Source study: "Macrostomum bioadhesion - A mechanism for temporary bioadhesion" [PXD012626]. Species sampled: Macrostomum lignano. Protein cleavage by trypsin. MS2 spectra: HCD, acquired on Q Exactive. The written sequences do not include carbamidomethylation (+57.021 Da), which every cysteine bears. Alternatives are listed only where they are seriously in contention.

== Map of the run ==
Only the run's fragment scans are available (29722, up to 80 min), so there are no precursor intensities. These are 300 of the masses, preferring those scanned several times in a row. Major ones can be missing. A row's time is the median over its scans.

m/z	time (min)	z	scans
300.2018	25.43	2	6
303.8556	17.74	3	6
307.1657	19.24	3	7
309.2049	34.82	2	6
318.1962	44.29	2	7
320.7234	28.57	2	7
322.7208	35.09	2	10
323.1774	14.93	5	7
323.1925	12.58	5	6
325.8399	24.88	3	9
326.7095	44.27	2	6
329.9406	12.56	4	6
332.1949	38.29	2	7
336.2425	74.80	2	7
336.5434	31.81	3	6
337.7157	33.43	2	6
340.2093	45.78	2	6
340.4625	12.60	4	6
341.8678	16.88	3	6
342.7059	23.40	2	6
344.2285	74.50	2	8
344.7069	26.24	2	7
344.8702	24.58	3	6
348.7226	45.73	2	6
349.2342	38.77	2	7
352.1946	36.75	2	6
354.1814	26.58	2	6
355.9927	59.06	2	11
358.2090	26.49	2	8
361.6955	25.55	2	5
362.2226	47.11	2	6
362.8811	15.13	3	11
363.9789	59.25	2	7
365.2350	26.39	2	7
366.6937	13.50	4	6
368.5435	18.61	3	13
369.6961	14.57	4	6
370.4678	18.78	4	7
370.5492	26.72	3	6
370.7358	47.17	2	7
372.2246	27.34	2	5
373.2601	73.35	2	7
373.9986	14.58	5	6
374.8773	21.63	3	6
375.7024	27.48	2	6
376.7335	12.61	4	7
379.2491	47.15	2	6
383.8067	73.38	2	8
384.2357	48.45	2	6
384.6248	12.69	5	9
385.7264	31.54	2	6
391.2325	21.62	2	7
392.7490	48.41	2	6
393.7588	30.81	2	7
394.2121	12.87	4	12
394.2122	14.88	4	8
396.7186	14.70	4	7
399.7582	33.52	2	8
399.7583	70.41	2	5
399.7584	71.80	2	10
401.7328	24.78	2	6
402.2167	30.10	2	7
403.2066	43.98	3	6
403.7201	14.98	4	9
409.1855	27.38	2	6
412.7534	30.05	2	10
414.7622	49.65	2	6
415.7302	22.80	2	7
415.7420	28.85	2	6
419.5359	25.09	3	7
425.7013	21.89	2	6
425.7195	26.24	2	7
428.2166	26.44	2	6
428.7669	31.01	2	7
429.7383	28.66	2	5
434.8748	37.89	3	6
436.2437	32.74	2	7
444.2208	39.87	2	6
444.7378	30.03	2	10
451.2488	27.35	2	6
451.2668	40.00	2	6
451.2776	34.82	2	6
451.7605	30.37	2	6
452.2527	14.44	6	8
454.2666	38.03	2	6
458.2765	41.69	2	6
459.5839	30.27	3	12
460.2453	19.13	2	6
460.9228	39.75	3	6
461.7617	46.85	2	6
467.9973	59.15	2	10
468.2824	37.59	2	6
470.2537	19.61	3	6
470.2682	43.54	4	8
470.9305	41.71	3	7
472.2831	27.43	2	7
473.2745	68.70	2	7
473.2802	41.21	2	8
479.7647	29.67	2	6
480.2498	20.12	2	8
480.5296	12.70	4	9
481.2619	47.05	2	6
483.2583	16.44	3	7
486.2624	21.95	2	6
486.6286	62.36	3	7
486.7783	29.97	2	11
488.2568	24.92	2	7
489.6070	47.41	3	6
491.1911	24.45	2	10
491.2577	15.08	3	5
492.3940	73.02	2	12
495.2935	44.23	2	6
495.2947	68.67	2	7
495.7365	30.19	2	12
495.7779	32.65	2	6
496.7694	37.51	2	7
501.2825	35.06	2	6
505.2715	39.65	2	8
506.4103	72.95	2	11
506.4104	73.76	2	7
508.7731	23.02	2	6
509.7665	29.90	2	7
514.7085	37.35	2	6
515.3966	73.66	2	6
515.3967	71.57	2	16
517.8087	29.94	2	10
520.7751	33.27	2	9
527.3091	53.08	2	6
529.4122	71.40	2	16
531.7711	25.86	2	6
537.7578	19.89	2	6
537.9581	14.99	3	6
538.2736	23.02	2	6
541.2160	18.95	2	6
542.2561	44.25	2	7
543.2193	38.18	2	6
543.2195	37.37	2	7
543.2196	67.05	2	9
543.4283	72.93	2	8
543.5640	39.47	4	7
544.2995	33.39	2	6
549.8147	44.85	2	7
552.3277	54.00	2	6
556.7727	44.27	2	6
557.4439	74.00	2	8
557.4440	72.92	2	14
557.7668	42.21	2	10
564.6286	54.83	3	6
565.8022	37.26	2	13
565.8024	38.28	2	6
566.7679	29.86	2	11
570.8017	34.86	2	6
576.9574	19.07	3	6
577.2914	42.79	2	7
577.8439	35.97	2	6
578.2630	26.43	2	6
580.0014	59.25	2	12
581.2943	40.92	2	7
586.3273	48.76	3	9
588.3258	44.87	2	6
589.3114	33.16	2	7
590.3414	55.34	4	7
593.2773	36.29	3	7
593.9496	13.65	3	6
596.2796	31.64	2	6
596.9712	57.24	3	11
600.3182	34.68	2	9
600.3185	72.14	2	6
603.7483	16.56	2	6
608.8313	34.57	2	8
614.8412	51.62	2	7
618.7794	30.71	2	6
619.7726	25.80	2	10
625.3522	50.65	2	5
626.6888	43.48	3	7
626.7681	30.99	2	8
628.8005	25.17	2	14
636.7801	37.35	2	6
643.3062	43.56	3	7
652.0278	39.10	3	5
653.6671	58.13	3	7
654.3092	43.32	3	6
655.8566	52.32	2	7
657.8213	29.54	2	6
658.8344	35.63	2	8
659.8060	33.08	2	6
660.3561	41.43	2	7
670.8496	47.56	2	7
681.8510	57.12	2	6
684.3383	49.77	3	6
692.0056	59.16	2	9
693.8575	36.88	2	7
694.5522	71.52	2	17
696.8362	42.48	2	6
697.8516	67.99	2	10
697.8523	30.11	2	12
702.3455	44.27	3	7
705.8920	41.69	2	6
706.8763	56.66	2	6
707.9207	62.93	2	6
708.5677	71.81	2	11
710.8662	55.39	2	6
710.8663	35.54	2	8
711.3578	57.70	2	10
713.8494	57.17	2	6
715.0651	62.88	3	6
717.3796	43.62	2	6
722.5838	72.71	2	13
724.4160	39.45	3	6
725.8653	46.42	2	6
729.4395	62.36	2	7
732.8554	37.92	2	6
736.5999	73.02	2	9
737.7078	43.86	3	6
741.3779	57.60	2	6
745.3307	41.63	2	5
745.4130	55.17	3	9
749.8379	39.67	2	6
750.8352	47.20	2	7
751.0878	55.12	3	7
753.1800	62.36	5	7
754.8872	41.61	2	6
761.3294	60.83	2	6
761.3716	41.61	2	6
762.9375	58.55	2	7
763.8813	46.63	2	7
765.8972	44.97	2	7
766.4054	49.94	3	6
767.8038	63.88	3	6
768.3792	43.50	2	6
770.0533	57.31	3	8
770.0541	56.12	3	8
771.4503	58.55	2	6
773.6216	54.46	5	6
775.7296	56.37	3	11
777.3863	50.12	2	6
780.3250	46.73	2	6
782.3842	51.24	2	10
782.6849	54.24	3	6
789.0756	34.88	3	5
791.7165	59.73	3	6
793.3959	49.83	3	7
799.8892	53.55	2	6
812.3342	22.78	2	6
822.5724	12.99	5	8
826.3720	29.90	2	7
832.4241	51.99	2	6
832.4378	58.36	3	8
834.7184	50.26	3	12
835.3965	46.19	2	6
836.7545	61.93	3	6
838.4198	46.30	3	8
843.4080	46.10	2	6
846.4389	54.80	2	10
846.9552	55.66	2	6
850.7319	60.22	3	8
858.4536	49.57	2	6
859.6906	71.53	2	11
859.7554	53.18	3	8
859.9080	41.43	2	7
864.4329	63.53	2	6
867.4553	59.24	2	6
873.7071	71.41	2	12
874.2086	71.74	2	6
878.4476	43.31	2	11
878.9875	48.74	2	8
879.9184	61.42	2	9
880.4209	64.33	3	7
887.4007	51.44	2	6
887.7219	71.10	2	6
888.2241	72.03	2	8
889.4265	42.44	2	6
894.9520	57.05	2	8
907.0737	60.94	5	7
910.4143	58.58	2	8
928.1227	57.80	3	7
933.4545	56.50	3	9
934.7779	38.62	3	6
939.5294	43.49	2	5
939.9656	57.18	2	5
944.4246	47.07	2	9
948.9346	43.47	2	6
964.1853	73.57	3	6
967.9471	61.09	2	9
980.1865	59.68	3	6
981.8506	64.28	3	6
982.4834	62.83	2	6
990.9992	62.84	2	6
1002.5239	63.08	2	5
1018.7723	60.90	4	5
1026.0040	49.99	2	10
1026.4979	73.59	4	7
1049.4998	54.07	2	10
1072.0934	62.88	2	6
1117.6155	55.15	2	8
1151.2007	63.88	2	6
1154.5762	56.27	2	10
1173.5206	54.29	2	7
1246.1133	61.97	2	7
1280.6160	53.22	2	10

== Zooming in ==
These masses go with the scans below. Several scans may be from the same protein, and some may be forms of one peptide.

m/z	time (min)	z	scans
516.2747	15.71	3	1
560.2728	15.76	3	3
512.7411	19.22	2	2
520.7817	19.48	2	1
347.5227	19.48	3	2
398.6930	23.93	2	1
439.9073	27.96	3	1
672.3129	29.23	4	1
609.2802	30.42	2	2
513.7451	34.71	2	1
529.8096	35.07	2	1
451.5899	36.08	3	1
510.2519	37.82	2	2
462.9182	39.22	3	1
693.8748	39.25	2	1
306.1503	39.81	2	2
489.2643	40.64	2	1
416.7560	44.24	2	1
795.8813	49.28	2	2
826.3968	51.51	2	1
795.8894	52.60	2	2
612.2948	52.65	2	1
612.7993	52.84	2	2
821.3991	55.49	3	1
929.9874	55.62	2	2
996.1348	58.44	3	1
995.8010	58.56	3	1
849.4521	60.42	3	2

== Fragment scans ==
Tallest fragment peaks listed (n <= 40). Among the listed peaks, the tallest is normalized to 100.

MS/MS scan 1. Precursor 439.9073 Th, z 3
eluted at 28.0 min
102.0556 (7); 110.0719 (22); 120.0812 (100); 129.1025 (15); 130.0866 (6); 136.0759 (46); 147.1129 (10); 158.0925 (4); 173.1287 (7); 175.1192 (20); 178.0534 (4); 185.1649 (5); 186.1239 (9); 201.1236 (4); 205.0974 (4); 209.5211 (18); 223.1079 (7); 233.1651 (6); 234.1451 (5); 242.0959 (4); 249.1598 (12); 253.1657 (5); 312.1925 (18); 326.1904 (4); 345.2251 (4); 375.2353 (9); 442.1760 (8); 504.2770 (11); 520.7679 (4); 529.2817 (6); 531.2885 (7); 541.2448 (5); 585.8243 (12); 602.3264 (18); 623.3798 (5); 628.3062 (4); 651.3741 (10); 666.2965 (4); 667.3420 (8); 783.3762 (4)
Peptide candidates:
* FLRPHYESLR	confident, 99%
Source protein: RPN1_RPN2_N domain-containing protein (A0A1I8GY81)
Fragment assignments:
102.0556 → imm E
110.0719 → imm H
120.0812 → imm F
136.0759 → imm Y
158.0925 → y1-NH3
173.1287 → int. SL-CO
175.1192 → y1
201.1236 → int. SL
233.1651 → a2
326.1904 → b5++
375.2353 → y3
504.2770 → y4
520.7679 → y8-NH3++
529.2817 → y8++
585.8243 → y9++
623.3798 → a5
651.3741 → b5
667.3420 → y5

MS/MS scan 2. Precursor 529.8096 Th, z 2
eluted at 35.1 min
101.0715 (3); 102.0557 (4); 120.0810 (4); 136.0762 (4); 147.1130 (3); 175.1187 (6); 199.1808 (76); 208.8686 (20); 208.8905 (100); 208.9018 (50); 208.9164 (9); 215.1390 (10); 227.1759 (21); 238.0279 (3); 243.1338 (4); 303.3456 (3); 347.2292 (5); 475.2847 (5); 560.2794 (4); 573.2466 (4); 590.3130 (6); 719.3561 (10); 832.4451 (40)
Peptide candidates:
* LILEDQSIK	confident, 98%
Source protein: a variant or close relative of glutathione transferase (A0A1I8HV54)
Fragment assignments:
101.0715 → imm Q
102.0557 → imm E
147.1130 → y1
199.1808 → a2
215.1390 → int. LE-CO
227.1759 → b2
243.1338 → int. LE
347.2292 → y3
475.2847 → y4
590.3130 → y5
719.3561 → y6
832.4451 → y7

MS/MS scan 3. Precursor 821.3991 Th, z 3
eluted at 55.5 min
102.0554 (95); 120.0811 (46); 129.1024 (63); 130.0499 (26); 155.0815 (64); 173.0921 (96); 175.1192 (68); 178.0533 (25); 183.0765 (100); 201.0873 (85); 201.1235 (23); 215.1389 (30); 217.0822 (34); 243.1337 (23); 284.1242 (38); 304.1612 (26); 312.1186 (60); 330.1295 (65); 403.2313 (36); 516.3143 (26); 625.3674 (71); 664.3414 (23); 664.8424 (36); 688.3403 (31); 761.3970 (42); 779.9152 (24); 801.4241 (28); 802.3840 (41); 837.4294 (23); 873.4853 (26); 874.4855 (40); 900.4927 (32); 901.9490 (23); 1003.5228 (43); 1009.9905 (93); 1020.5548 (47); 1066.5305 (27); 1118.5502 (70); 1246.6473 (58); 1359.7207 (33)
Peptide candidates:
* EAELSEEDAQLKDELNMLVER with an M+1 precursor	confident, 99%
Source protein: RPN1_RPN2_N domain-containing protein (A0A1I8GY81)
Fragment assignments:
102.0554 → a1
173.0921 → a2
175.1192 → y1
183.0765 → b2-H2O
201.0873 → b2
201.1235 → int. LS
215.1389 → int. EL-CO
217.0822 → int. SE
243.1337 → int. EL
304.1612 → y2
312.1186 → b3-H2O
330.1295 → b3
403.2313 → y3
516.3143 → y4
761.3970 → y6
779.9152 → y13++
837.4294 → y14++
874.4855 → y7
901.9490 → y15++
1003.5228 → y8
1009.9905 → y17++
1066.5305 → y18++
1118.5502 → y9
1246.6473 → y10
1359.7207 → y11

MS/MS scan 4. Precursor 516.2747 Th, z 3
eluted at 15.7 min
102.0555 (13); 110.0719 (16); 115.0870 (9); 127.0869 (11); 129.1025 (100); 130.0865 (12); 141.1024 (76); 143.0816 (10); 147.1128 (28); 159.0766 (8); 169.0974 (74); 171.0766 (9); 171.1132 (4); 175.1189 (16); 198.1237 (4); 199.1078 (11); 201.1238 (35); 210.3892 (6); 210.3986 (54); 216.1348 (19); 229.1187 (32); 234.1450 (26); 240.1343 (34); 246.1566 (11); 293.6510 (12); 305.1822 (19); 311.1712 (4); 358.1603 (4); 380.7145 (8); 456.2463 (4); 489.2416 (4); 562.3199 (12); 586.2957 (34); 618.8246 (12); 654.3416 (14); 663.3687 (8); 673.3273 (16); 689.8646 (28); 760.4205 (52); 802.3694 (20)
Peptide candidates:
* APAASSSSKPTSAVASK	confident, 99%
Source protein: Microtubule-associated protein 1B/S N-terminal domain-containing protein (BOX15_Mlig021027g1, A0A267EYB7)
Fragment assignments:
115.0870 → int. AA-CO
129.1025 → y1-H2O
130.0865 → y1-NH3
141.1024 → a2
143.0816 → int. AA
147.1128 → y1
159.0766 → int. AS
169.0974 → b2
171.1132 → int. AV
199.1078 → int. PT
216.1348 → y2-H2O
234.1450 → y2
240.1343 → b3
305.1822 → y3
311.1712 → b4
380.7145 → y8++
456.2463 → int. PTSAV
562.3199 → y6
618.8246 → y13++
654.3416 → y14++
663.3687 → y7
689.8646 → y15++
760.4205 → y8

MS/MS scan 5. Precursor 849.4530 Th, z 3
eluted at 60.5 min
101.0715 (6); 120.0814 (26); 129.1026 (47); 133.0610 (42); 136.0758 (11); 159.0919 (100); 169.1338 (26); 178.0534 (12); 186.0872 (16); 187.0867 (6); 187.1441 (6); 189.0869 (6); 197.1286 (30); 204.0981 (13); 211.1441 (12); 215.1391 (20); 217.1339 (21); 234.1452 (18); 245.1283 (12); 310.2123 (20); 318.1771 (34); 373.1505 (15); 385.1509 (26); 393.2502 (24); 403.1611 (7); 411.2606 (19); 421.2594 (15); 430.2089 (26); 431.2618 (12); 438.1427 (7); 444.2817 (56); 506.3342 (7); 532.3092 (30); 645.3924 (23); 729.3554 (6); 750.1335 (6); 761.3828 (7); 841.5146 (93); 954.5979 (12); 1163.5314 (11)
Peptide candidates:
* DTWADFKPTTPFGQLPVLTINGK	fairly confident, 90%
Source protein: glutathione transferase (A0A1I8HV54)
Fragment assignments:
101.0715 → imm Q
120.0814 → imm F
129.1026 → y1-H2O
159.0919 → imm W
169.1338 → int. PV-CO
186.0872 → int. GQ
187.1441 → int. LT-CO
189.0869 → a2
197.1286 → int. PV
211.1441 → int. LP
215.1391 → int. LT
217.1339 → int. PF-CO
245.1283 → int. PF
310.2123 → int. LPV
318.1771 → y3
373.1505 → int. WAD
385.1509 → b3-H2O
403.1611 → b3
411.2606 → int. PVLT
421.2594 → y8++
430.2089 → int. PFGQ
431.2618 → y4
532.3092 → y5
645.3924 → y6
841.5146 → y8
954.5979 → y9
1163.5314 → b10

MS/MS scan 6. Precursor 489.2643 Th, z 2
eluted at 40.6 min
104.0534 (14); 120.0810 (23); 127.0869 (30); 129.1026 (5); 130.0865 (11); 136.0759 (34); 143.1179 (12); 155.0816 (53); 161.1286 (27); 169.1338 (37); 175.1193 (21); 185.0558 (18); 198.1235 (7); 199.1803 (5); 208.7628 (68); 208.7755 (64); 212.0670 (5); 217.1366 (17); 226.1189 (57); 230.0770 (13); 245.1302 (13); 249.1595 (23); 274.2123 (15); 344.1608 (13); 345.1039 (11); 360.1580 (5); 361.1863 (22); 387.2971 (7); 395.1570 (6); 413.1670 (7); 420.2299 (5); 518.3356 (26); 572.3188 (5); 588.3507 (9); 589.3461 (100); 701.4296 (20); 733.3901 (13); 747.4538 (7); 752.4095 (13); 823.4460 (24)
Peptide candidates:
* GPAYPFGIR	fairly confident, 85%
* GPAYPFGLR	doubtful, 10%
Source protein: a variant or close relative of CN hydrolase domain-containing protein (A0A1I8IRY5)
Fragment assignments, taking the likeliest candidate:
120.0810 → imm F
127.0869 → a2
136.0759 → imm Y
155.0816 → b2
175.1193 → y1
198.1235 → a3
226.1189 → b3
245.1302 → int. PF
572.3188 → y5-NH3
589.3461 → y5
752.4095 → y6
823.4460 → y7

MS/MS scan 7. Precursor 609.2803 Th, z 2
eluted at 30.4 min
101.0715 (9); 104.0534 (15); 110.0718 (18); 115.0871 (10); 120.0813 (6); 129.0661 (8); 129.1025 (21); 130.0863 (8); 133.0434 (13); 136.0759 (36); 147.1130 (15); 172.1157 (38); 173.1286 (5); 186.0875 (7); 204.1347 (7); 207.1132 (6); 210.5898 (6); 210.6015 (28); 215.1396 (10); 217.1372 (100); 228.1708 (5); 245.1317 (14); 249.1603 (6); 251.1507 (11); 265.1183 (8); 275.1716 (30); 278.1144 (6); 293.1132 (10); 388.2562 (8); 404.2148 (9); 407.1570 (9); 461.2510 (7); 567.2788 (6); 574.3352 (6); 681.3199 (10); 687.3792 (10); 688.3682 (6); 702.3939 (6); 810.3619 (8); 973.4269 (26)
Peptide candidates:
* MIYENYEAGK	confident, 99%
Source protein: glutathione transferase (A0A1I8HV54)
Fragment assignments:
101.0715 → int. AG-CO
104.0534 → imm M
129.0661 → int. AG
129.1025 → y1-H2O
130.0863 → y1-NH3
136.0759 → imm Y
147.1130 → y1
204.1347 → y2
217.1372 → a2
245.1317 → b2
265.1183 → int. YE-CO
275.1716 → y3
278.1144 → int. NY
293.1132 → int. YE
404.2148 → y4
407.1570 → int. YEN
567.2788 → y5
681.3199 → y6
810.3619 → y7
973.4269 → y8

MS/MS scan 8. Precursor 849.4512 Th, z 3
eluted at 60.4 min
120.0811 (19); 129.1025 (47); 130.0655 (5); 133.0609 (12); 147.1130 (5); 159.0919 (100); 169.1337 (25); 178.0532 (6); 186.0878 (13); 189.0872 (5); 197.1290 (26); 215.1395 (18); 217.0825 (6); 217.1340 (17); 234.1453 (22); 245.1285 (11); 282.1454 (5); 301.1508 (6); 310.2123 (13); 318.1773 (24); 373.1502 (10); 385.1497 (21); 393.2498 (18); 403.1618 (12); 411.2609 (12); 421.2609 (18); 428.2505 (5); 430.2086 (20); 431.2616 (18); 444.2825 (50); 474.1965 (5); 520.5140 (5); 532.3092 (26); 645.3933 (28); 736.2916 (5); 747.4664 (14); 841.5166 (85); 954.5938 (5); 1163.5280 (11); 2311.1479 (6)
The same precursor as scan 5 and at about the same time. Recurring here: that scan's b10, y3, y4, y5, y6, y8, y8++ and y9.
Peptide candidates:
* DTWADFKPTTPFGQLPVLTINGK	confident, 99%
Source protein: glutathione transferase (A0A1I8HV54)
Fragment assignments:
120.0811 → imm F
129.1025 → y1-H2O
147.1130 → y1
159.0919 → imm W
169.1337 → int. PV-CO
186.0878 → int. GQ
189.0872 → a2
197.1290 → int. PV
215.1395 → int. LT
217.0825 → b2
217.1340 → int. PF-CO
245.1285 → int. PF
301.1508 → y3-NH3
310.2123 → int. LPV
318.1773 → y3
373.1502 → int. WAD
385.1497 → b3-H2O
403.1618 → b3
411.2609 → int. PVLT
421.2609 → y8++
428.2505 → int. KPTT
430.2086 → int. PFGQ
431.2616 → y4
474.1965 → b4
532.3092 → y5
645.3933 → y6
736.2916 → b6
841.5166 → y8
954.5938 → y9
1163.5280 → b10

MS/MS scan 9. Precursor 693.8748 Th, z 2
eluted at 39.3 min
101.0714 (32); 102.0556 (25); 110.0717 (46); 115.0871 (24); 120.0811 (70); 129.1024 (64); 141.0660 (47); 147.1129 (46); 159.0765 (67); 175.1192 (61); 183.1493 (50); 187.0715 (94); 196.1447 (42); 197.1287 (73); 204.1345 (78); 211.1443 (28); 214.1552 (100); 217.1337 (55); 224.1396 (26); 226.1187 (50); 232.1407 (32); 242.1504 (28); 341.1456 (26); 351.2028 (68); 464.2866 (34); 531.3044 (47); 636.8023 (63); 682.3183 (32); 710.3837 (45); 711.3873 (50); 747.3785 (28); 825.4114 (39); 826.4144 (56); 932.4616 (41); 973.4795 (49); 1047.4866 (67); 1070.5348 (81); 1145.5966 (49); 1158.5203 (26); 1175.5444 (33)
Peptide candidates:
* QLTGDSAHLLFGK	fairly confident, 90%
Source protein: glutathione transferase (A0A1I8HV54)
Fragment assignments:
101.0714 → a1
110.0717 → imm H
120.0811 → imm F
129.1024 → y1-H2O
147.1129 → y1
204.1345 → y2
214.1552 → a2
224.1396 → b2-H2O
242.1504 → b2
351.2028 → y3
464.2866 → y4
1145.5966 → y11

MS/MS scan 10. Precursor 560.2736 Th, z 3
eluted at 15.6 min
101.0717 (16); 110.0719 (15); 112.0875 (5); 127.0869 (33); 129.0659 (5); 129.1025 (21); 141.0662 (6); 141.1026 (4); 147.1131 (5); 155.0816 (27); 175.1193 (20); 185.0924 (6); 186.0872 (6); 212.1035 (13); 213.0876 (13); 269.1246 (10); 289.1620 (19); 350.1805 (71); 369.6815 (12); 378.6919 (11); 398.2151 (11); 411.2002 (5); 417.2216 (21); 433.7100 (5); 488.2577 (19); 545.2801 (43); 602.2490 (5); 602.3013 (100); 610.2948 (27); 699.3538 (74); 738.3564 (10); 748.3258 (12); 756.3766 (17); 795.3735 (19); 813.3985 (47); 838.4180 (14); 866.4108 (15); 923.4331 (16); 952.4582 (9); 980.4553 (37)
Peptide candidates:
* GPSRPDQGAGGPGGAQGGR	confident, 99%
Source protein: Small ribosomal subunit protein eS26 (A0A1I8G8A1)
Fragment assignments:
101.0717 → imm Q
112.0875 → imm R-NH3
127.0869 → a2
129.0659 → int. GA
155.0816 → b2
175.1193 → y1
185.0924 → int. PS
186.0872 → int. QG
212.1035 → int. GGP
213.0876 → int. PD
269.1246 → int. GGPG
289.1620 → y3
350.1805 → y8++
369.6815 → b7++
378.6919 → y9++
398.2151 → b4
411.2002 → int. PGGAQ
417.2216 → y4
433.7100 → b9++
488.2577 → y5
545.2801 → y6
602.3013 → y7
610.2948 → b6
699.3538 → y8
738.3564 → b7
756.3766 → y9
795.3735 → b8
813.3985 → y10
838.4180 → a9
866.4108 → b9
923.4331 → b10
952.4582 → a11
980.4553 → b11

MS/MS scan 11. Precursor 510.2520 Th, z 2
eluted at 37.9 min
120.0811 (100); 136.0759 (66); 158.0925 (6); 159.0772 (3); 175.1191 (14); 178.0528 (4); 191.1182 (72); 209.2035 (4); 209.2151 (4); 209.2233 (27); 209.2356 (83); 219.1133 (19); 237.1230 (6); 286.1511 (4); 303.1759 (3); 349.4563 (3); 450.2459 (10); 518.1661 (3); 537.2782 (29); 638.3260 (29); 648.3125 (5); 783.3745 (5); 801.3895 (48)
Peptide candidates:
* AFYTSFGAR	confident, 99%
Source protein: glutathione transferase (A0A1I8HV54)
Fragment assignments:
120.0811 → imm F
136.0759 → imm Y
158.0925 → y1-NH3
175.1191 → y1
191.1182 → a2
219.1133 → b2
286.1511 → y3-NH3
303.1759 → y3
450.2459 → y4
537.2782 → y5
638.3260 → y6
783.3745 → y7-H2O
801.3895 → y7

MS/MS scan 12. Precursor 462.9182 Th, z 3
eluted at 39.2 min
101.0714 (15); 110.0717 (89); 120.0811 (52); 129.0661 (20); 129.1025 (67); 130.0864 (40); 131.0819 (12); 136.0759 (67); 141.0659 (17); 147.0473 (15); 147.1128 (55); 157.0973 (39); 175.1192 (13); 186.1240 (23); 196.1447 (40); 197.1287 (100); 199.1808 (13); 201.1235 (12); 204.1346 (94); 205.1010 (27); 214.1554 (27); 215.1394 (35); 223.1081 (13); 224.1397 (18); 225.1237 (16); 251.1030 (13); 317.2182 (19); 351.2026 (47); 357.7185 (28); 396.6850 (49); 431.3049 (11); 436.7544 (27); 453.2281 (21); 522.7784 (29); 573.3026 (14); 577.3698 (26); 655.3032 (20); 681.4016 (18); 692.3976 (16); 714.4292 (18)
The same neutral mass as scan 9, at another charge and at about the same time. Shared peaks include that scan's y1, y2 and y3.
Peptide candidates:
* QLTGDSAHLLFGK	confident, 99%
Source protein: glutathione transferase (A0A1I8HV54)
Fragment assignments:
101.0714 → a1
110.0717 → imm H
120.0811 → imm F
129.1025 → y1-H2O
130.0864 → y1-NH3
147.1128 → y1
186.1240 → y2-H2O
197.1287 → int. LT-H2O
204.1346 → y2
214.1554 → a2
215.1394 → int. LT
224.1397 → b2-H2O
225.1237 → b2-NH3
351.2026 → y3
357.7185 → y6++
396.6850 → b8-H2O++
436.7544 → y8++
453.2281 → b9-H2O++
522.7784 → y10++
573.3026 → y11++
577.3698 → y5
655.3032 → b7-H2O
714.4292 → y6

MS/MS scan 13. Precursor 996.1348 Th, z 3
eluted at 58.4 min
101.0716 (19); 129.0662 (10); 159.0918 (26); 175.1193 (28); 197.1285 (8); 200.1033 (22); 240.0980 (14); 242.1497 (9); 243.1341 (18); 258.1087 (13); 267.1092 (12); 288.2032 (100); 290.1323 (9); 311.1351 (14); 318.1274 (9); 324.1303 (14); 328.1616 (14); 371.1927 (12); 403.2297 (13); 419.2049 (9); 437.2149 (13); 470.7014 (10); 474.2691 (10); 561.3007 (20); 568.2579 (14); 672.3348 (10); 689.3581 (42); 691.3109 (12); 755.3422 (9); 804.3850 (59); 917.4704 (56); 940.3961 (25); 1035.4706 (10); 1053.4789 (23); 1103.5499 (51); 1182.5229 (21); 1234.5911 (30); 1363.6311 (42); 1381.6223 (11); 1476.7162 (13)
Peptide candidates:
* EHGLMGSNNIEQAQIEMWIDQSADLR with an M+1 precursor	confident, 99%
Source protein: glutathione transferase (A0A1I8HV54)
Fragment assignments:
101.0716 → imm Q
159.0918 → imm W
175.1193 → y1
200.1033 → int. QA
240.0980 → int. EQ-H2O
242.1497 → int. QI
243.1341 → int. IE
258.1087 → int. EQ
267.1092 → b2
288.2032 → y2
290.1323 → int. MW-CO
318.1274 → int. MW
324.1303 → b3
328.1616 → int. QAQ
371.1927 → int. IEQ
403.2297 → y3
419.2049 → b4-H2O
437.2149 → b4
470.7014 → b9++
474.2691 → y4
561.3007 → y5
568.2579 → b5
672.3348 → y6-NH3
689.3581 → y6
691.3109 → b13++
755.3422 → b14++
804.3850 → y7
917.4704 → y8
940.3961 → b9
1035.4706 → b10-H2O
1053.4789 → b10
1103.5499 → y9
1182.5229 → b11
1234.5911 → y10
1363.6311 → y11
1381.6223 → b13
1476.7162 → y12

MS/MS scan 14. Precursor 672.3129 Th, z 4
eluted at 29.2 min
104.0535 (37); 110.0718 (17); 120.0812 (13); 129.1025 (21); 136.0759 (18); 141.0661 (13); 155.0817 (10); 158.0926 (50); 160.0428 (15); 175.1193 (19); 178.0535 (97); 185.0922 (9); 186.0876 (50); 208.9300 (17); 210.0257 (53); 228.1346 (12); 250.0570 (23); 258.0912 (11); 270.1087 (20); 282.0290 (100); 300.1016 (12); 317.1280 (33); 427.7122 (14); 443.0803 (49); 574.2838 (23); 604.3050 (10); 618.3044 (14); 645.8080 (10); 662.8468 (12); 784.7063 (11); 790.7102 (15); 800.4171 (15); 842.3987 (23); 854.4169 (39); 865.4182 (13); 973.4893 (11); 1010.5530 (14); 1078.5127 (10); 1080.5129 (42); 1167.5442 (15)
Peptide candidates:
* NAMPGDSTTKPGPGAHSPEPGYNFTR	fairly confident, 90%
Source protein: CN hydrolase domain-containing protein (A0A1I8IRY5)
Fragment assignments:
104.0535 → imm M
110.0718 → imm H
120.0812 → imm F
136.0759 → imm Y
155.0817 → int. PG
158.0926 → a2
175.1193 → y1
185.0922 → int. SP
186.0876 → b2
270.1087 → int. PGD
300.1016 → b3-NH3
317.1280 → b3
427.7122 → y7++
790.7102 → y23+++
842.3987 → y16++
854.4169 → y7
1080.5129 → y9
1167.5442 → y10

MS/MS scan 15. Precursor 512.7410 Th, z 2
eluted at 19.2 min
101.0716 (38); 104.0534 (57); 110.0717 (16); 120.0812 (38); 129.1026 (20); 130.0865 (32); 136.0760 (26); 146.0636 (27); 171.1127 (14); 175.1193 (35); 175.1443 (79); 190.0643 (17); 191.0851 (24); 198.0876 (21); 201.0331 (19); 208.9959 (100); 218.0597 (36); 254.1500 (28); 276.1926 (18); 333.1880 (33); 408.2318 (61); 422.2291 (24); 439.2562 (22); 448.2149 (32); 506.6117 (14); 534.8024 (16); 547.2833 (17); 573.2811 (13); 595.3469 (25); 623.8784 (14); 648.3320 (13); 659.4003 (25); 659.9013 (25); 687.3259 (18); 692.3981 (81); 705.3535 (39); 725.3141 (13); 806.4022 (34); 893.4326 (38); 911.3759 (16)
Peptide candidates:
* MSTGTVDSAR	confident, 99%
Source protein: RPN1_RPN2_N domain-containing protein (A0A1I8GY81)
Fragment assignments:
104.0534 → imm M
175.1193 → y1
191.0851 → a2
333.1880 → y3
448.2149 → y4
547.2833 → y5
648.3320 → y6
705.3535 → y7
806.4022 → y8
893.4326 → y9

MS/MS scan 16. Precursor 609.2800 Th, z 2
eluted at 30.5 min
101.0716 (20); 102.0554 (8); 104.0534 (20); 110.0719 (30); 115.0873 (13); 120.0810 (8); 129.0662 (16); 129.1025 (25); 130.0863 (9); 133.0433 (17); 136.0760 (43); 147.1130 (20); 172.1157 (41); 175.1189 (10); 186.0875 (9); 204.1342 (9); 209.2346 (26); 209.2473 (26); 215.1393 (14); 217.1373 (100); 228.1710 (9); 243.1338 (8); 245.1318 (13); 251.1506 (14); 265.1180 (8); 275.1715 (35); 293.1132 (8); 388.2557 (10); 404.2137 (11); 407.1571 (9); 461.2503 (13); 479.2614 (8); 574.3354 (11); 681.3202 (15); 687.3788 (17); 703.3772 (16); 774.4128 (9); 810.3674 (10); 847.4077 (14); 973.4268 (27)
The same precursor as scan 7 and at about the same time. The peaks in common include scan 7's b2, y1, y2, y3, y4, y6, y7 and y8.
Peptide candidates:
* MIYENYEAGK	confident, 99%
Source protein: glutathione transferase (A0A1I8HV54)
Fragment assignments:
101.0716 → int. AG-CO
102.0554 → imm E
104.0534 → imm M
129.0662 → int. AG
129.1025 → y1-H2O
130.0863 → y1-NH3
136.0760 → imm Y
147.1130 → y1
204.1342 → y2
217.1373 → a2
245.1318 → b2
265.1180 → int. YE-CO
275.1715 → y3
293.1132 → int. YE
404.2137 → y4
407.1571 → int. YEN
681.3202 → y6
810.3674 → y7
973.4268 → y8

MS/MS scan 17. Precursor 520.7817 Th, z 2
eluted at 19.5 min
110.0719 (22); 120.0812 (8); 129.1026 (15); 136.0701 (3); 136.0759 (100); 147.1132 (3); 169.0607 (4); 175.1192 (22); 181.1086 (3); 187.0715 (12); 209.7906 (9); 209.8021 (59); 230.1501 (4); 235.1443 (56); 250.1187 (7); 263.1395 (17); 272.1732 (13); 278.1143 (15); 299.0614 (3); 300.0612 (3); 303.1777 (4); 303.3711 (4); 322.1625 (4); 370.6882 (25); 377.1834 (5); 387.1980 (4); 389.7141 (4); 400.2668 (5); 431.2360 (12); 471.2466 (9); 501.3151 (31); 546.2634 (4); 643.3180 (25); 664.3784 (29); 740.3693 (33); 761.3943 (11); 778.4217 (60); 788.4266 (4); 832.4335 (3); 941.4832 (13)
Peptide candidates:
* VYNYTKPR	confident, 99%
Source protein: CN hydrolase domain-containing protein (A0A1I8IRY5)
Fragment assignments:
136.0759 → imm Y
175.1192 → y1
230.1501 → int. TK
235.1443 → a2
250.1187 → int. YN-CO
263.1395 → b2
272.1732 → y2
278.1143 → int. YN
377.1834 → b3
389.7141 → y6++
400.2668 → y3
471.2466 → y7++
501.3151 → y4
664.3784 → y5
761.3943 → y6-NH3
778.4217 → y6
941.4832 → y7

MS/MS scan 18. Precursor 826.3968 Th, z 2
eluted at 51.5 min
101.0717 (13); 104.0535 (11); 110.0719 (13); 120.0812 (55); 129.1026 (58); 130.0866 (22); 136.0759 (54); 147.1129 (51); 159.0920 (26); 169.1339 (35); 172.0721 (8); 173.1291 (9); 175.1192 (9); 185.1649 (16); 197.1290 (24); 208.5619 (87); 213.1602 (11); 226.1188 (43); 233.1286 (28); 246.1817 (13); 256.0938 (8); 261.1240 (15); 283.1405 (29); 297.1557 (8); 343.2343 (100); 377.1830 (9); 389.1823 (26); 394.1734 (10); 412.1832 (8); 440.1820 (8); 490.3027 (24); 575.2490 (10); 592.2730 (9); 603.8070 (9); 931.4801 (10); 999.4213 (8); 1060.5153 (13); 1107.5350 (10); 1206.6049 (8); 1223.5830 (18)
Peptide candidates:
* [+42.0106]-SGNKYEFMYFPVK	confident, 99%
Source protein: glutathione transferase (A0A1I8HV54)
Fragment assignments:
104.0535 → imm M
120.0812 → imm F
129.1026 → y1-H2O
130.0866 → y1-NH3
136.0759 → imm Y
147.1129 → y1
169.1339 → int. PV-CO
172.0721 → int. GN
197.1290 → int. PV
246.1817 → y2
343.2343 → y3
412.1832 → b4-NH3
440.1820 → int. YEF
490.3027 → y4
575.2490 → b5-NH3
592.2730 → b5
931.4801 → y7
999.4213 → b8
1060.5153 → y8
1223.5830 → y9

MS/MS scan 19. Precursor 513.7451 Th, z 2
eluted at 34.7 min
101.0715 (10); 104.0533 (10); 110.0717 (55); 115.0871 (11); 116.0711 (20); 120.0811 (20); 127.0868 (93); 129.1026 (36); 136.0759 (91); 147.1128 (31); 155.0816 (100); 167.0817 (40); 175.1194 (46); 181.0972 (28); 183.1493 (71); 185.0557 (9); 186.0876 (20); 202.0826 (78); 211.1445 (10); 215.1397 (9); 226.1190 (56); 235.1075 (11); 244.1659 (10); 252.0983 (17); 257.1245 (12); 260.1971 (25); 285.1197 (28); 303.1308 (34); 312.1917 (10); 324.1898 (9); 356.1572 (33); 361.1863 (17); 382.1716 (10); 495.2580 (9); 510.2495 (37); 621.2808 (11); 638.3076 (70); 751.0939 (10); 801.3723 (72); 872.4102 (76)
Peptide candidates:
* GPAYQFGMR	confident, 99%
Source protein: CN hydrolase domain-containing protein (A0A1I8IRY5)
Fragment assignments:
101.0715 → imm Q
104.0533 → imm M
120.0811 → imm F
127.0868 → a2
136.0759 → imm Y
155.0816 → b2
175.1194 → y1
226.1190 → b3
235.1075 → int. AY
510.2495 → y4
621.2808 → y5-NH3
638.3076 → y5
801.3723 → y6
872.4102 → y7

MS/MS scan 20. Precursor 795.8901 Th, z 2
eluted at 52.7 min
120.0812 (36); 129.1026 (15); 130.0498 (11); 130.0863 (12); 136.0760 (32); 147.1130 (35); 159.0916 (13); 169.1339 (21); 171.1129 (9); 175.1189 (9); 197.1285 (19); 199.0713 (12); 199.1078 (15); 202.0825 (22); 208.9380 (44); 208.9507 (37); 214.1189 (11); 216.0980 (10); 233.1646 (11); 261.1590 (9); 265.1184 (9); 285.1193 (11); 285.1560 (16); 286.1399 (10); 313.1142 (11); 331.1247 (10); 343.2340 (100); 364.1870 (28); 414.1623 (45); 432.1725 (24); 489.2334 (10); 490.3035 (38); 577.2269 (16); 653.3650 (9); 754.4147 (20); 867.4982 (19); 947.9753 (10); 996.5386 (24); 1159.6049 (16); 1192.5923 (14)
Peptide candidates:
* [+42.0106]-SSNTYELTYFPVK	confident, 99%
Source protein: glutathione transferase (A0A1I8HV54)
Fragment assignments:
120.0812 → imm F
129.1026 → y1-H2O
130.0498 → b1
130.0863 → y1-NH3
136.0760 → imm Y
147.1130 → y1
169.1339 → int. PV-CO
197.1285 → int. PV
199.0713 → b2-H2O
202.0825 → int. SN
216.0980 → int. NT
265.1184 → int. TY
313.1142 → b3-H2O
331.1247 → b3
343.2340 → y3
414.1623 → b4-H2O
432.1725 → b4
490.3035 → y4
577.2269 → b5-H2O
653.3650 → y5
754.4147 → y6
867.4982 → y7
996.5386 → y8
1159.6049 → y9

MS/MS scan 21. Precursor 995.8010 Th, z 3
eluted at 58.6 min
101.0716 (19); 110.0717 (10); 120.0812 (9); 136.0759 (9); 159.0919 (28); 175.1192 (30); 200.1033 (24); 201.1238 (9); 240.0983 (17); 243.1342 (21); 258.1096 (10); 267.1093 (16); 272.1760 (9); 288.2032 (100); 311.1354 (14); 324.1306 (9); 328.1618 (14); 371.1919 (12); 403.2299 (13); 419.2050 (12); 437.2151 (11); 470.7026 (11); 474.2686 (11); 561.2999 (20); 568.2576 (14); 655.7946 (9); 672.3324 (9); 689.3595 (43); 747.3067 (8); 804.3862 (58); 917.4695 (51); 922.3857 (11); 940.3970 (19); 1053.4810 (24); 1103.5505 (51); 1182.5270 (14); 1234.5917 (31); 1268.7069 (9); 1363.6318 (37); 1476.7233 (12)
Peptide candidates:
* EHGLMGSNNIEQAQIEMWIDQSADLR	confident, 99%
Source protein: glutathione transferase (A0A1I8HV54)
Fragment assignments:
101.0716 → imm Q
110.0717 → imm H
159.0919 → imm W
175.1192 → y1
200.1033 → int. QA
240.0983 → int. EQ-H2O
243.1342 → int. IE
258.1096 → int. EQ
267.1093 → b2
288.2032 → y2
324.1306 → b3
328.1618 → int. QAQ
371.1919 → int. IEQ
403.2299 → y3
419.2050 → b4-H2O
437.2151 → b4
470.7026 → b9++
474.2686 → y4
561.2999 → y5
568.2576 → b5
655.7946 → b12++
672.3324 → y6-NH3
689.3595 → y6
804.3862 → y7
917.4695 → y8
922.3857 → b9-H2O
940.3970 → b9
1053.4810 → b10
1103.5505 → y9
1182.5270 → b11
1234.5917 → y10
1363.6318 → y11
1476.7233 → y12

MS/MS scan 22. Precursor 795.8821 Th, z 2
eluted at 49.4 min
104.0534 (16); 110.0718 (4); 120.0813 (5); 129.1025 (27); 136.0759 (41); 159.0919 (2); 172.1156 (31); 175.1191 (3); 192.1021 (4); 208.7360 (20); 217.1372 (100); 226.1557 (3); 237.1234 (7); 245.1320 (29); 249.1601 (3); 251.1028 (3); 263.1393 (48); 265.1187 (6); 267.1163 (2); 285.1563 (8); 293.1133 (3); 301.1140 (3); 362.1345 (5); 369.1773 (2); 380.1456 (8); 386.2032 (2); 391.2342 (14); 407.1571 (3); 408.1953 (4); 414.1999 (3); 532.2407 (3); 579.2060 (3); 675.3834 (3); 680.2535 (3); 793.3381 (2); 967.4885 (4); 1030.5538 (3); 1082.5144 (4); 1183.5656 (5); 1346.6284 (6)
Peptide candidates:
* MIYTDYENGLKPF	confident, 99%
Source protein: glutathione transferase (A0A1I8HV54)
Fragment assignments:
104.0534 → imm M
120.0813 → imm F
136.0759 → imm Y
217.1372 → a2
226.1557 → int. KP
237.1234 → int. YT-CO
245.1320 → b2
263.1393 → y2
265.1187 → int. YT
285.1563 → int. NGL
293.1133 → int. YE
301.1140 → int. ENG
362.1345 → int. YTD-H2O
380.1456 → int. YTD
391.2342 → y3
407.1571 → int. YEN
408.1953 → b3
414.1999 → int. ENGL
675.3834 → y6
967.4885 → y8
1082.5144 → y9
1183.5656 → y10
1346.6284 → y11

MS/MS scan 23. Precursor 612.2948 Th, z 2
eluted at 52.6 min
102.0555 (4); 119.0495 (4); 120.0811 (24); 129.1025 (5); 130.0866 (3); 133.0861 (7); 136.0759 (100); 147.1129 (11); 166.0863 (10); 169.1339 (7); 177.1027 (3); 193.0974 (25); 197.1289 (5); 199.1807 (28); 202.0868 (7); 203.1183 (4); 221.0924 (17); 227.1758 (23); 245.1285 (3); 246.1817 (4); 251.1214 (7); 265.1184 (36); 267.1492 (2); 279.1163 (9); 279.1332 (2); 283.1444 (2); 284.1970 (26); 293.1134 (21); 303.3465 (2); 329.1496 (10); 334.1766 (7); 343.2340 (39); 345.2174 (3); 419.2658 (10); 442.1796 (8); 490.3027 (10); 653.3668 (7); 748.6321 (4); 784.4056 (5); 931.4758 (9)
Against scan 18, this peptide measures about 428.20 Da lighter. Recurring here: that scan's y1, y2, y3, y4 and y7.
Peptide candidates:
* YEFMYFPVK	confident, 99%
Source protein: glutathione transferase (A0A1I8HV54)
Fragment assignments:
102.0555 → imm E
120.0811 → imm F
129.1025 → y1-H2O
130.0866 → y1-NH3
136.0759 → imm Y
147.1129 → y1
169.1339 → int. PV-CO
197.1289 → int. PV
245.1285 → int. FP
246.1817 → y2
251.1214 → int. FM-CO
265.1184 → a2
279.1163 → int. FM
293.1134 → b2
343.2340 → y3
442.1796 → int. FMY
490.3027 → y4
653.3668 → y5
784.4056 → y6
931.4758 → y7

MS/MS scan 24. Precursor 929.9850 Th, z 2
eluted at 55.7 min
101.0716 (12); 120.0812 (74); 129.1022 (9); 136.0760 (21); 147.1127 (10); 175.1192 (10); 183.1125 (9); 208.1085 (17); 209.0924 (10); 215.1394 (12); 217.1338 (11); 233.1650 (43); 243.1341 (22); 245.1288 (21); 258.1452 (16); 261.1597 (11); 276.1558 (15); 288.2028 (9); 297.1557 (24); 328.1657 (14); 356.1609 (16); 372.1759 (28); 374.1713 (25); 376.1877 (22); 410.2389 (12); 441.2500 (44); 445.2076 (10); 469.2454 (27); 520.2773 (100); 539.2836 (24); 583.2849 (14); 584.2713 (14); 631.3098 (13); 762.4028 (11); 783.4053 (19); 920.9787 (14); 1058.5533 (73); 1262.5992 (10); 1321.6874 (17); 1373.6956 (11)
Peptide candidates:
* QPFIDSIPAQLEPFEK	fairly confident, 90%
Source protein: glutathione transferase (A0A1I8HV54)
Fragment assignments:
101.0716 → a1
120.0812 → imm F
129.1022 → y1-H2O
147.1127 → y1
208.1085 → b2-H2O
209.0924 → b2-NH3
215.1394 → int. LE-CO
217.1338 → int. PF-CO
233.1650 → int. FI-CO
243.1341 → int. LE
245.1288 → int. PF
258.1452 → y2-H2O
261.1597 → int. FI
276.1558 → y2
297.1557 → int. PAQ
356.1609 → b3-NH3
374.1713 → int. EPF
376.1877 → int. FID
410.2389 → int. IPAQ
469.2454 → b4-NH3
520.2773 → y4
539.2836 → int. PAQLE
583.2849 → b5-H2O
584.2713 → b5-NH3
631.3098 → y5-H2O
762.4028 → y6
783.4053 → b7-H2O
920.9787 → parent-H2O++
1058.5533 → y9
1321.6874 → b12-H2O
1373.6956 → y12

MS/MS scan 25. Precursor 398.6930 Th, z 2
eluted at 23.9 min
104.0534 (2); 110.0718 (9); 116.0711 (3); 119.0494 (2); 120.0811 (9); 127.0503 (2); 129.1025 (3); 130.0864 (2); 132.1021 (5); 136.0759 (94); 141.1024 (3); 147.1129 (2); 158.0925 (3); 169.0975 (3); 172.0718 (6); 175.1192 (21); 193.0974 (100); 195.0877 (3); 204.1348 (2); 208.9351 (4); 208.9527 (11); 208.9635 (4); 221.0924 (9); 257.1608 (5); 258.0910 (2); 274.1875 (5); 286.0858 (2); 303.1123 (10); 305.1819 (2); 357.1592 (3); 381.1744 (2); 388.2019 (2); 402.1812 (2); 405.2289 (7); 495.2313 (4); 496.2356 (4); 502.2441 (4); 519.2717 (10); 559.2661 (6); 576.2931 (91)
Peptide candidates:
* GYGNMVR	confident, 99%
Source protein: glutathione transferase (A0A1I8HV54)
Fragment assignments:
104.0534 → imm M
136.0759 → imm Y
158.0925 → y1-NH3
172.0718 → int. GN
175.1192 → y1
193.0974 → a2
221.0924 → b2
257.1608 → y2-NH3
274.1875 → y2
303.1123 → int. GNM
388.2019 → y3-NH3
402.1812 → int. GNMV
405.2289 → y3
502.2441 → y4-NH3
519.2717 → y4
559.2661 → y5-NH3
576.2931 → y5

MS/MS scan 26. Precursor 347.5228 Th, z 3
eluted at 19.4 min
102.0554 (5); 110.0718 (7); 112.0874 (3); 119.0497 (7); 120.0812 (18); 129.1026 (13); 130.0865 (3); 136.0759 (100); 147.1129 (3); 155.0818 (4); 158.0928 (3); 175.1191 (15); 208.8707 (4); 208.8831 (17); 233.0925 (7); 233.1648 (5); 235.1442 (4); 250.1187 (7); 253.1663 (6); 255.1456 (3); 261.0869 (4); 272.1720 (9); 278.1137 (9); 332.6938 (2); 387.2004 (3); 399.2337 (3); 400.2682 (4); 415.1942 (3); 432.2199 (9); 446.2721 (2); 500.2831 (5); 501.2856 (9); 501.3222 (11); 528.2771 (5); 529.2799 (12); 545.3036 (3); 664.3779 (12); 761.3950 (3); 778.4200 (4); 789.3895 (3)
Same neutral mass as scan 17, at another charge and at about the same time. The peaks in common include that scan's y1, y2, y3, y5 and y6.
Peptide candidates:
* VYNYTKPR	confident, 99%
Source protein: CN hydrolase domain-containing protein (A0A1I8IRY5)
Fragment assignments:
112.0874 → imm R-NH3
136.0759 → imm Y
158.0928 → y1-NH3
175.1191 → y1
235.1442 → a2
250.1187 → int. YN-CO
255.1456 → y2-NH3
272.1720 → y2
278.1137 → int. YN
332.6938 → y5++
400.2682 → y3
664.3779 → y5
761.3950 → y6-NH3
778.4200 → y6

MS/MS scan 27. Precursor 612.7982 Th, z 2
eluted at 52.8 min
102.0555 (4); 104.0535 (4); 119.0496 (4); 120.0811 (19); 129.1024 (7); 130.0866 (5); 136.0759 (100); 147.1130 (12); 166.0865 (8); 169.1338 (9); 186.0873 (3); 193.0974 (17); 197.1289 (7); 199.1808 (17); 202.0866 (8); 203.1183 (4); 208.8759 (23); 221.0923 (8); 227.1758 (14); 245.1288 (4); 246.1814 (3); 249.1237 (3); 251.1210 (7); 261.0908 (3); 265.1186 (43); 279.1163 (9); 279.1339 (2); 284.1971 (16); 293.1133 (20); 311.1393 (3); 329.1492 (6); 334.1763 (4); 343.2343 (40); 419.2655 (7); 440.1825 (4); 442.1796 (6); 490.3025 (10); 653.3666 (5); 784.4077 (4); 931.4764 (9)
Peptide candidates:
* YEFMYFPVK with an M+1 precursor	confident, 99%
Source protein: glutathione transferase (A0A1I8HV54)
Fragment assignments:
102.0555 → imm E
104.0535 → imm M
120.0811 → imm F
129.1024 → y1-H2O
130.0866 → y1-NH3
136.0759 → imm Y
147.1130 → y1
169.1338 → int. PV-CO
197.1289 → int. PV
245.1288 → int. FP
246.1814 → y2
251.1210 → int. FM-CO
265.1186 → a2
279.1163 → int. FM
293.1133 → b2
311.1393 → int. YF
343.2343 → y3
440.1825 → b3
442.1796 → int. FMY
490.3025 → y4
653.3666 → y5
784.4077 → y6
931.4764 → y7

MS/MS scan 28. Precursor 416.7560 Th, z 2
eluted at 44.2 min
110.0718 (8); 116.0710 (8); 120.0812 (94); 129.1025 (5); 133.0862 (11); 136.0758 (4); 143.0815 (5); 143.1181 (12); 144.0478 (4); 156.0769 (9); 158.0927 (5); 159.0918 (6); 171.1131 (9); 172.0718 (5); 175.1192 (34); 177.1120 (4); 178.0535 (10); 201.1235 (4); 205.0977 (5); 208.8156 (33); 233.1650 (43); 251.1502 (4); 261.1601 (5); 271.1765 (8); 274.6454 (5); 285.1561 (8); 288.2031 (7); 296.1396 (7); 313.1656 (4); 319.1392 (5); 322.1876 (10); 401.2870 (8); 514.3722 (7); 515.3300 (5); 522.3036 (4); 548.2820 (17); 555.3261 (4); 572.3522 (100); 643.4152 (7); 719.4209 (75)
Peptide candidates:
* IFGNLLR	confident, 99%
Source protein: RPN1_RPN2_N domain-containing protein (A0A1I8GY81)
Fragment assignments:
120.0812 → imm F
158.0927 → y1-NH3
172.0718 → int. GN
175.1192 → y1
205.0977 → int. FG
233.1650 → a2
261.1601 → b2
271.1765 → y2-NH3
285.1561 → int. GNL
288.2031 → y2
319.1392 → int. FGN
401.2870 → y3
515.3300 → y4
555.3261 → y5-NH3
572.3522 → y5
719.4209 → y6

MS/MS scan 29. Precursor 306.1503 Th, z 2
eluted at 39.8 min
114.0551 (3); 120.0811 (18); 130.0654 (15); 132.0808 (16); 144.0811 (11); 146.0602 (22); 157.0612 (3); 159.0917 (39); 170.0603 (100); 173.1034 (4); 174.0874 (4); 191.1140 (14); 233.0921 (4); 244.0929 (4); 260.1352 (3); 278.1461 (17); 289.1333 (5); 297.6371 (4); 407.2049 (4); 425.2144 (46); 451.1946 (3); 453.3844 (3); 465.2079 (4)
Peptide candidates: unassigned

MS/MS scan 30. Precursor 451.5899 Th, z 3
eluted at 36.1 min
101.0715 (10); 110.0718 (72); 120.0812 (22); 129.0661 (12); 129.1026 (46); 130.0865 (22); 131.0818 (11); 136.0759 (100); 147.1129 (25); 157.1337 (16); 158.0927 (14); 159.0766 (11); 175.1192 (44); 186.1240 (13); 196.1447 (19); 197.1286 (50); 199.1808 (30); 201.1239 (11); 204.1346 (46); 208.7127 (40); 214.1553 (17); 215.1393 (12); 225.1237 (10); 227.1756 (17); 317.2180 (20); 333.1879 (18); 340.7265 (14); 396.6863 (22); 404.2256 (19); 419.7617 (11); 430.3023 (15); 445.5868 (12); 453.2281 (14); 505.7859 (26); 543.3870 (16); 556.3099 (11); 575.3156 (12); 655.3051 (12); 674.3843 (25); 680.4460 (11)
Peptide candidates:
* QLTGDSAHLLLGK	confident, 99%
Source protein: a variant or close relative of glutathione transferase (A0A1I8HV54)
Fragment assignments:
101.0715 → a1
110.0718 → imm H
129.1026 → y1-H2O
130.0865 → y1-NH3
131.0818 → int. TG-CO
147.1129 → y1
159.0766 → int. TG
186.1240 → y2-H2O
197.1286 → int. LT-H2O
199.1808 → int. LL-CO
204.1346 → y2
214.1553 → a2
215.1393 → int. LT
225.1237 → b2-NH3
227.1756 → int. LL
317.2180 → y3
340.7265 → y6++
396.6863 → b8-H2O++
419.7617 → y8++
430.3023 → y4
445.5868 → parent-H2O+++
453.2281 → b9-H2O++
505.7859 → y10++
543.3870 → y5
556.3099 → y11++
575.3156 → b11++
655.3051 → b7-H2O
680.4460 → y6

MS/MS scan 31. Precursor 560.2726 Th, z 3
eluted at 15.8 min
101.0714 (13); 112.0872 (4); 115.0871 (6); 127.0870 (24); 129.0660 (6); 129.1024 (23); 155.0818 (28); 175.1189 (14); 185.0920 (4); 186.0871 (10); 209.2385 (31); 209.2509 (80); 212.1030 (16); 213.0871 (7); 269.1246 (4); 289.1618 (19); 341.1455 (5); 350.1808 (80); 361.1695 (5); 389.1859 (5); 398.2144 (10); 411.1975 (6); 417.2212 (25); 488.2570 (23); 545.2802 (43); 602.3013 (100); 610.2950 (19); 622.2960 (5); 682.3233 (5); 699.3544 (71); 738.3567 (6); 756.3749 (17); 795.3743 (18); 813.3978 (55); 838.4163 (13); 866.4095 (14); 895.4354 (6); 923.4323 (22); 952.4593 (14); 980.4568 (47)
Same precursor as scan 10 and at about the same time. Recurring here: that scan's y4, y5, y6, y7, y8, y8++, y9 and y10.
Peptide candidates:
* GPSRPDQGAGGPGGAQGGR	confident, 99%
Source protein: Small ribosomal subunit protein eS26 (A0A1I8G8A1)
Fragment assignments:
101.0714 → imm Q
112.0872 → imm R-NH3
127.0870 → a2
129.0660 → int. GA
155.0818 → b2
175.1189 → y1
185.0920 → int. PS
186.0871 → int. QG
212.1030 → int. GGP
213.0871 → int. PD
269.1246 → int. GGPG
289.1618 → y3
341.1455 → int. PDQ
350.1808 → y8++
361.1695 → b7-NH3++
389.1859 → b8-H2O++
398.2144 → b4
411.1975 → int. PGGAQ
417.2212 → y4
488.2570 → y5
545.2802 → y6
602.3013 → y7
610.2950 → b6
682.3233 → y8-NH3
699.3544 → y8
738.3567 → b7
756.3749 → y9
795.3743 → b8
813.3978 → y10
838.4163 → a9
866.4095 → b9
895.4354 → a10
923.4323 → b10
952.4593 → a11
980.4568 → b11

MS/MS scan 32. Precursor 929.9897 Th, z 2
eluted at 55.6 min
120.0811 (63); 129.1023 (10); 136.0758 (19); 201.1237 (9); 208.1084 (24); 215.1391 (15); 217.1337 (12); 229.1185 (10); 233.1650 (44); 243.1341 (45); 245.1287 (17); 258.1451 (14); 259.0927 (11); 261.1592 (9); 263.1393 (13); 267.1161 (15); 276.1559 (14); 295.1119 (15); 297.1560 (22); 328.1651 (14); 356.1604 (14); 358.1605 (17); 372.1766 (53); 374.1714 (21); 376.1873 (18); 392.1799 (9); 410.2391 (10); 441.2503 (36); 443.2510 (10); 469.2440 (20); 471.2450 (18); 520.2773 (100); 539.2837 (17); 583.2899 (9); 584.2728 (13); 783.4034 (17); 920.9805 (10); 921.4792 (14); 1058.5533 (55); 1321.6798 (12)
The same precursor as scan 24 and at about the same time. The peaks in common include scan 24's y2, y4 and y9.
Peptide candidates:
* QPFIDSIPAQLEPFEK	tentative, 60%
Source protein: glutathione transferase (A0A1I8HV54), if the peptide is right
Fragment assignments:
120.0811 → imm F
129.1023 → y1-H2O
201.1237 → int. SI
208.1084 → b2-H2O
215.1391 → int. LE-CO
217.1337 → int. PF-CO
229.1185 → int. ID
233.1650 → int. FI-CO
243.1341 → int. LE
245.1287 → int. PF
258.1451 → y2-H2O
261.1592 → int. FI
276.1559 → y2
297.1560 → int. PAQ
356.1604 → b3-NH3
374.1714 → int. EPF
376.1873 → int. FID
410.2391 → int. IPAQ
469.2440 → b4-NH3
520.2773 → y4
539.2837 → int. PAQLE
583.2899 → b5-H2O
584.2728 → b5-NH3
783.4034 → b7-H2O
920.9805 → parent-H2O++
921.4792 → parent-NH3++
1058.5533 → y9
1321.6798 → b12-H2O

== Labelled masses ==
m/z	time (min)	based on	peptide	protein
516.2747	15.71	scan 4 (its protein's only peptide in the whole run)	APAASSSSKPTSAVASK	Microtubule-associated protein 1B/S N-terminal domain-containing protein (A0A267EYB7) (rests on one peptide)
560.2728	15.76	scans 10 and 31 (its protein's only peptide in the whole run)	GPSRPDQGAGGPGGAQGGR	Small ribosomal subunit protein eS26 (A0A1I8G8A1) (rests on one peptide)
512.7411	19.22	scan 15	MSTGTVDSAR	RPN1_RPN2_N domain-containing protein (A0A1I8GY81)
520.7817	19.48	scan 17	VYNYTKPR	CN hydrolase domain-containing protein (A0A1I8IRY5)
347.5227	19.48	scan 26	VYNYTKPR	CN hydrolase domain-containing protein (A0A1I8IRY5)
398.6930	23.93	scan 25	GYGNMVR	glutathione transferase (A0A1I8HV54)
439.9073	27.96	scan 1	FLRPHYESLR	RPN1_RPN2_N domain-containing protein (A0A1I8GY81)
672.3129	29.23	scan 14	NAMPGDSTTKPGPGAHSPEPGYNFTR	CN hydrolase domain-containing protein (A0A1I8IRY5)
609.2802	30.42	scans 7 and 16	MIYENYEAGK	glutathione transferase (A0A1I8HV54)
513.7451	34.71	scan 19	GPAYQFGMR	CN hydrolase domain-containing protein (A0A1I8IRY5)
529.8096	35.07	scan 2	LILEDQSIK	a variant or close relative of glutathione transferase (A0A1I8HV54)
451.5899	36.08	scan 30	QLTGDSAHLLLGK	a variant or close relative of glutathione transferase (A0A1I8HV54)
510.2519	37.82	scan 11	AFYTSFGAR	glutathione transferase (A0A1I8HV54)
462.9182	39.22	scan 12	QLTGDSAHLLFGK	glutathione transferase (A0A1I8HV54)
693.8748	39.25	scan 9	QLTGDSAHLLFGK	glutathione transferase (A0A1I8HV54)
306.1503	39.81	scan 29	unassigned	-
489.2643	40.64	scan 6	GPAYPFGIR	a variant or close relative of CN hydrolase domain-containing protein (A0A1I8IRY5)
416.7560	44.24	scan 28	IFGNLLR	RPN1_RPN2_N domain-containing protein (A0A1I8GY81)
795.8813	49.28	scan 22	MIYTDYENGLKPF	glutathione transferase (A0A1I8HV54)
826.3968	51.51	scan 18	[+42.0106]-SGNKYEFMYFPVK	glutathione transferase (A0A1I8HV54)
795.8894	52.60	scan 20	[+42.0106]-SSNTYELTYFPVK	glutathione transferase (A0A1I8HV54)
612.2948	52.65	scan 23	YEFMYFPVK	glutathione transferase (A0A1I8HV54)
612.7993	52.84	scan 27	YEFMYFPVK with an M+1 precursor	glutathione transferase (A0A1I8HV54)
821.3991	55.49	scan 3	EAELSEEDAQLKDELNMLVER with an M+1 precursor	RPN1_RPN2_N domain-containing protein (A0A1I8GY81)
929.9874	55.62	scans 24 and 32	QPFIDSIPAQLEPFEK	glutathione transferase (A0A1I8HV54)
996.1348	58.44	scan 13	EHGLMGSNNIEQAQIEMWIDQSADLR with an M+1 precursor	glutathione transferase (A0A1I8HV54)
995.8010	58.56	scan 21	EHGLMGSNNIEQAQIEMWIDQSADLR	glutathione transferase (A0A1I8HV54)
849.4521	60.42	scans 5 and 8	DTWADFKPTTPFGQLPVLTINGK	glutathione transferase (A0A1I8HV54)

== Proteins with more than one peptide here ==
- Scans 1, 3, 15 and 28: 4 peptides of RPN1_RPN2_N domain-containing protein (A0A1I8GY81). These scans cover residues 199-219, 255-264, 577-586 and 905-911 of its 1448 residues.
- Scans 2, 5, 7, 8, 9, 11, 12, 13, 16, 18, 20, 21, 22, 23, 24, 25, 27 and 30: 13 peptides of glutathione transferase (A0A1I8HV54) or of its close relatives. Scan 32 may belong here too.
- Scans 6, 14, 17, 19 and 26: 4 peptides of CN hydrolase domain-containing protein (A0A1I8IRY5) or of its close relatives.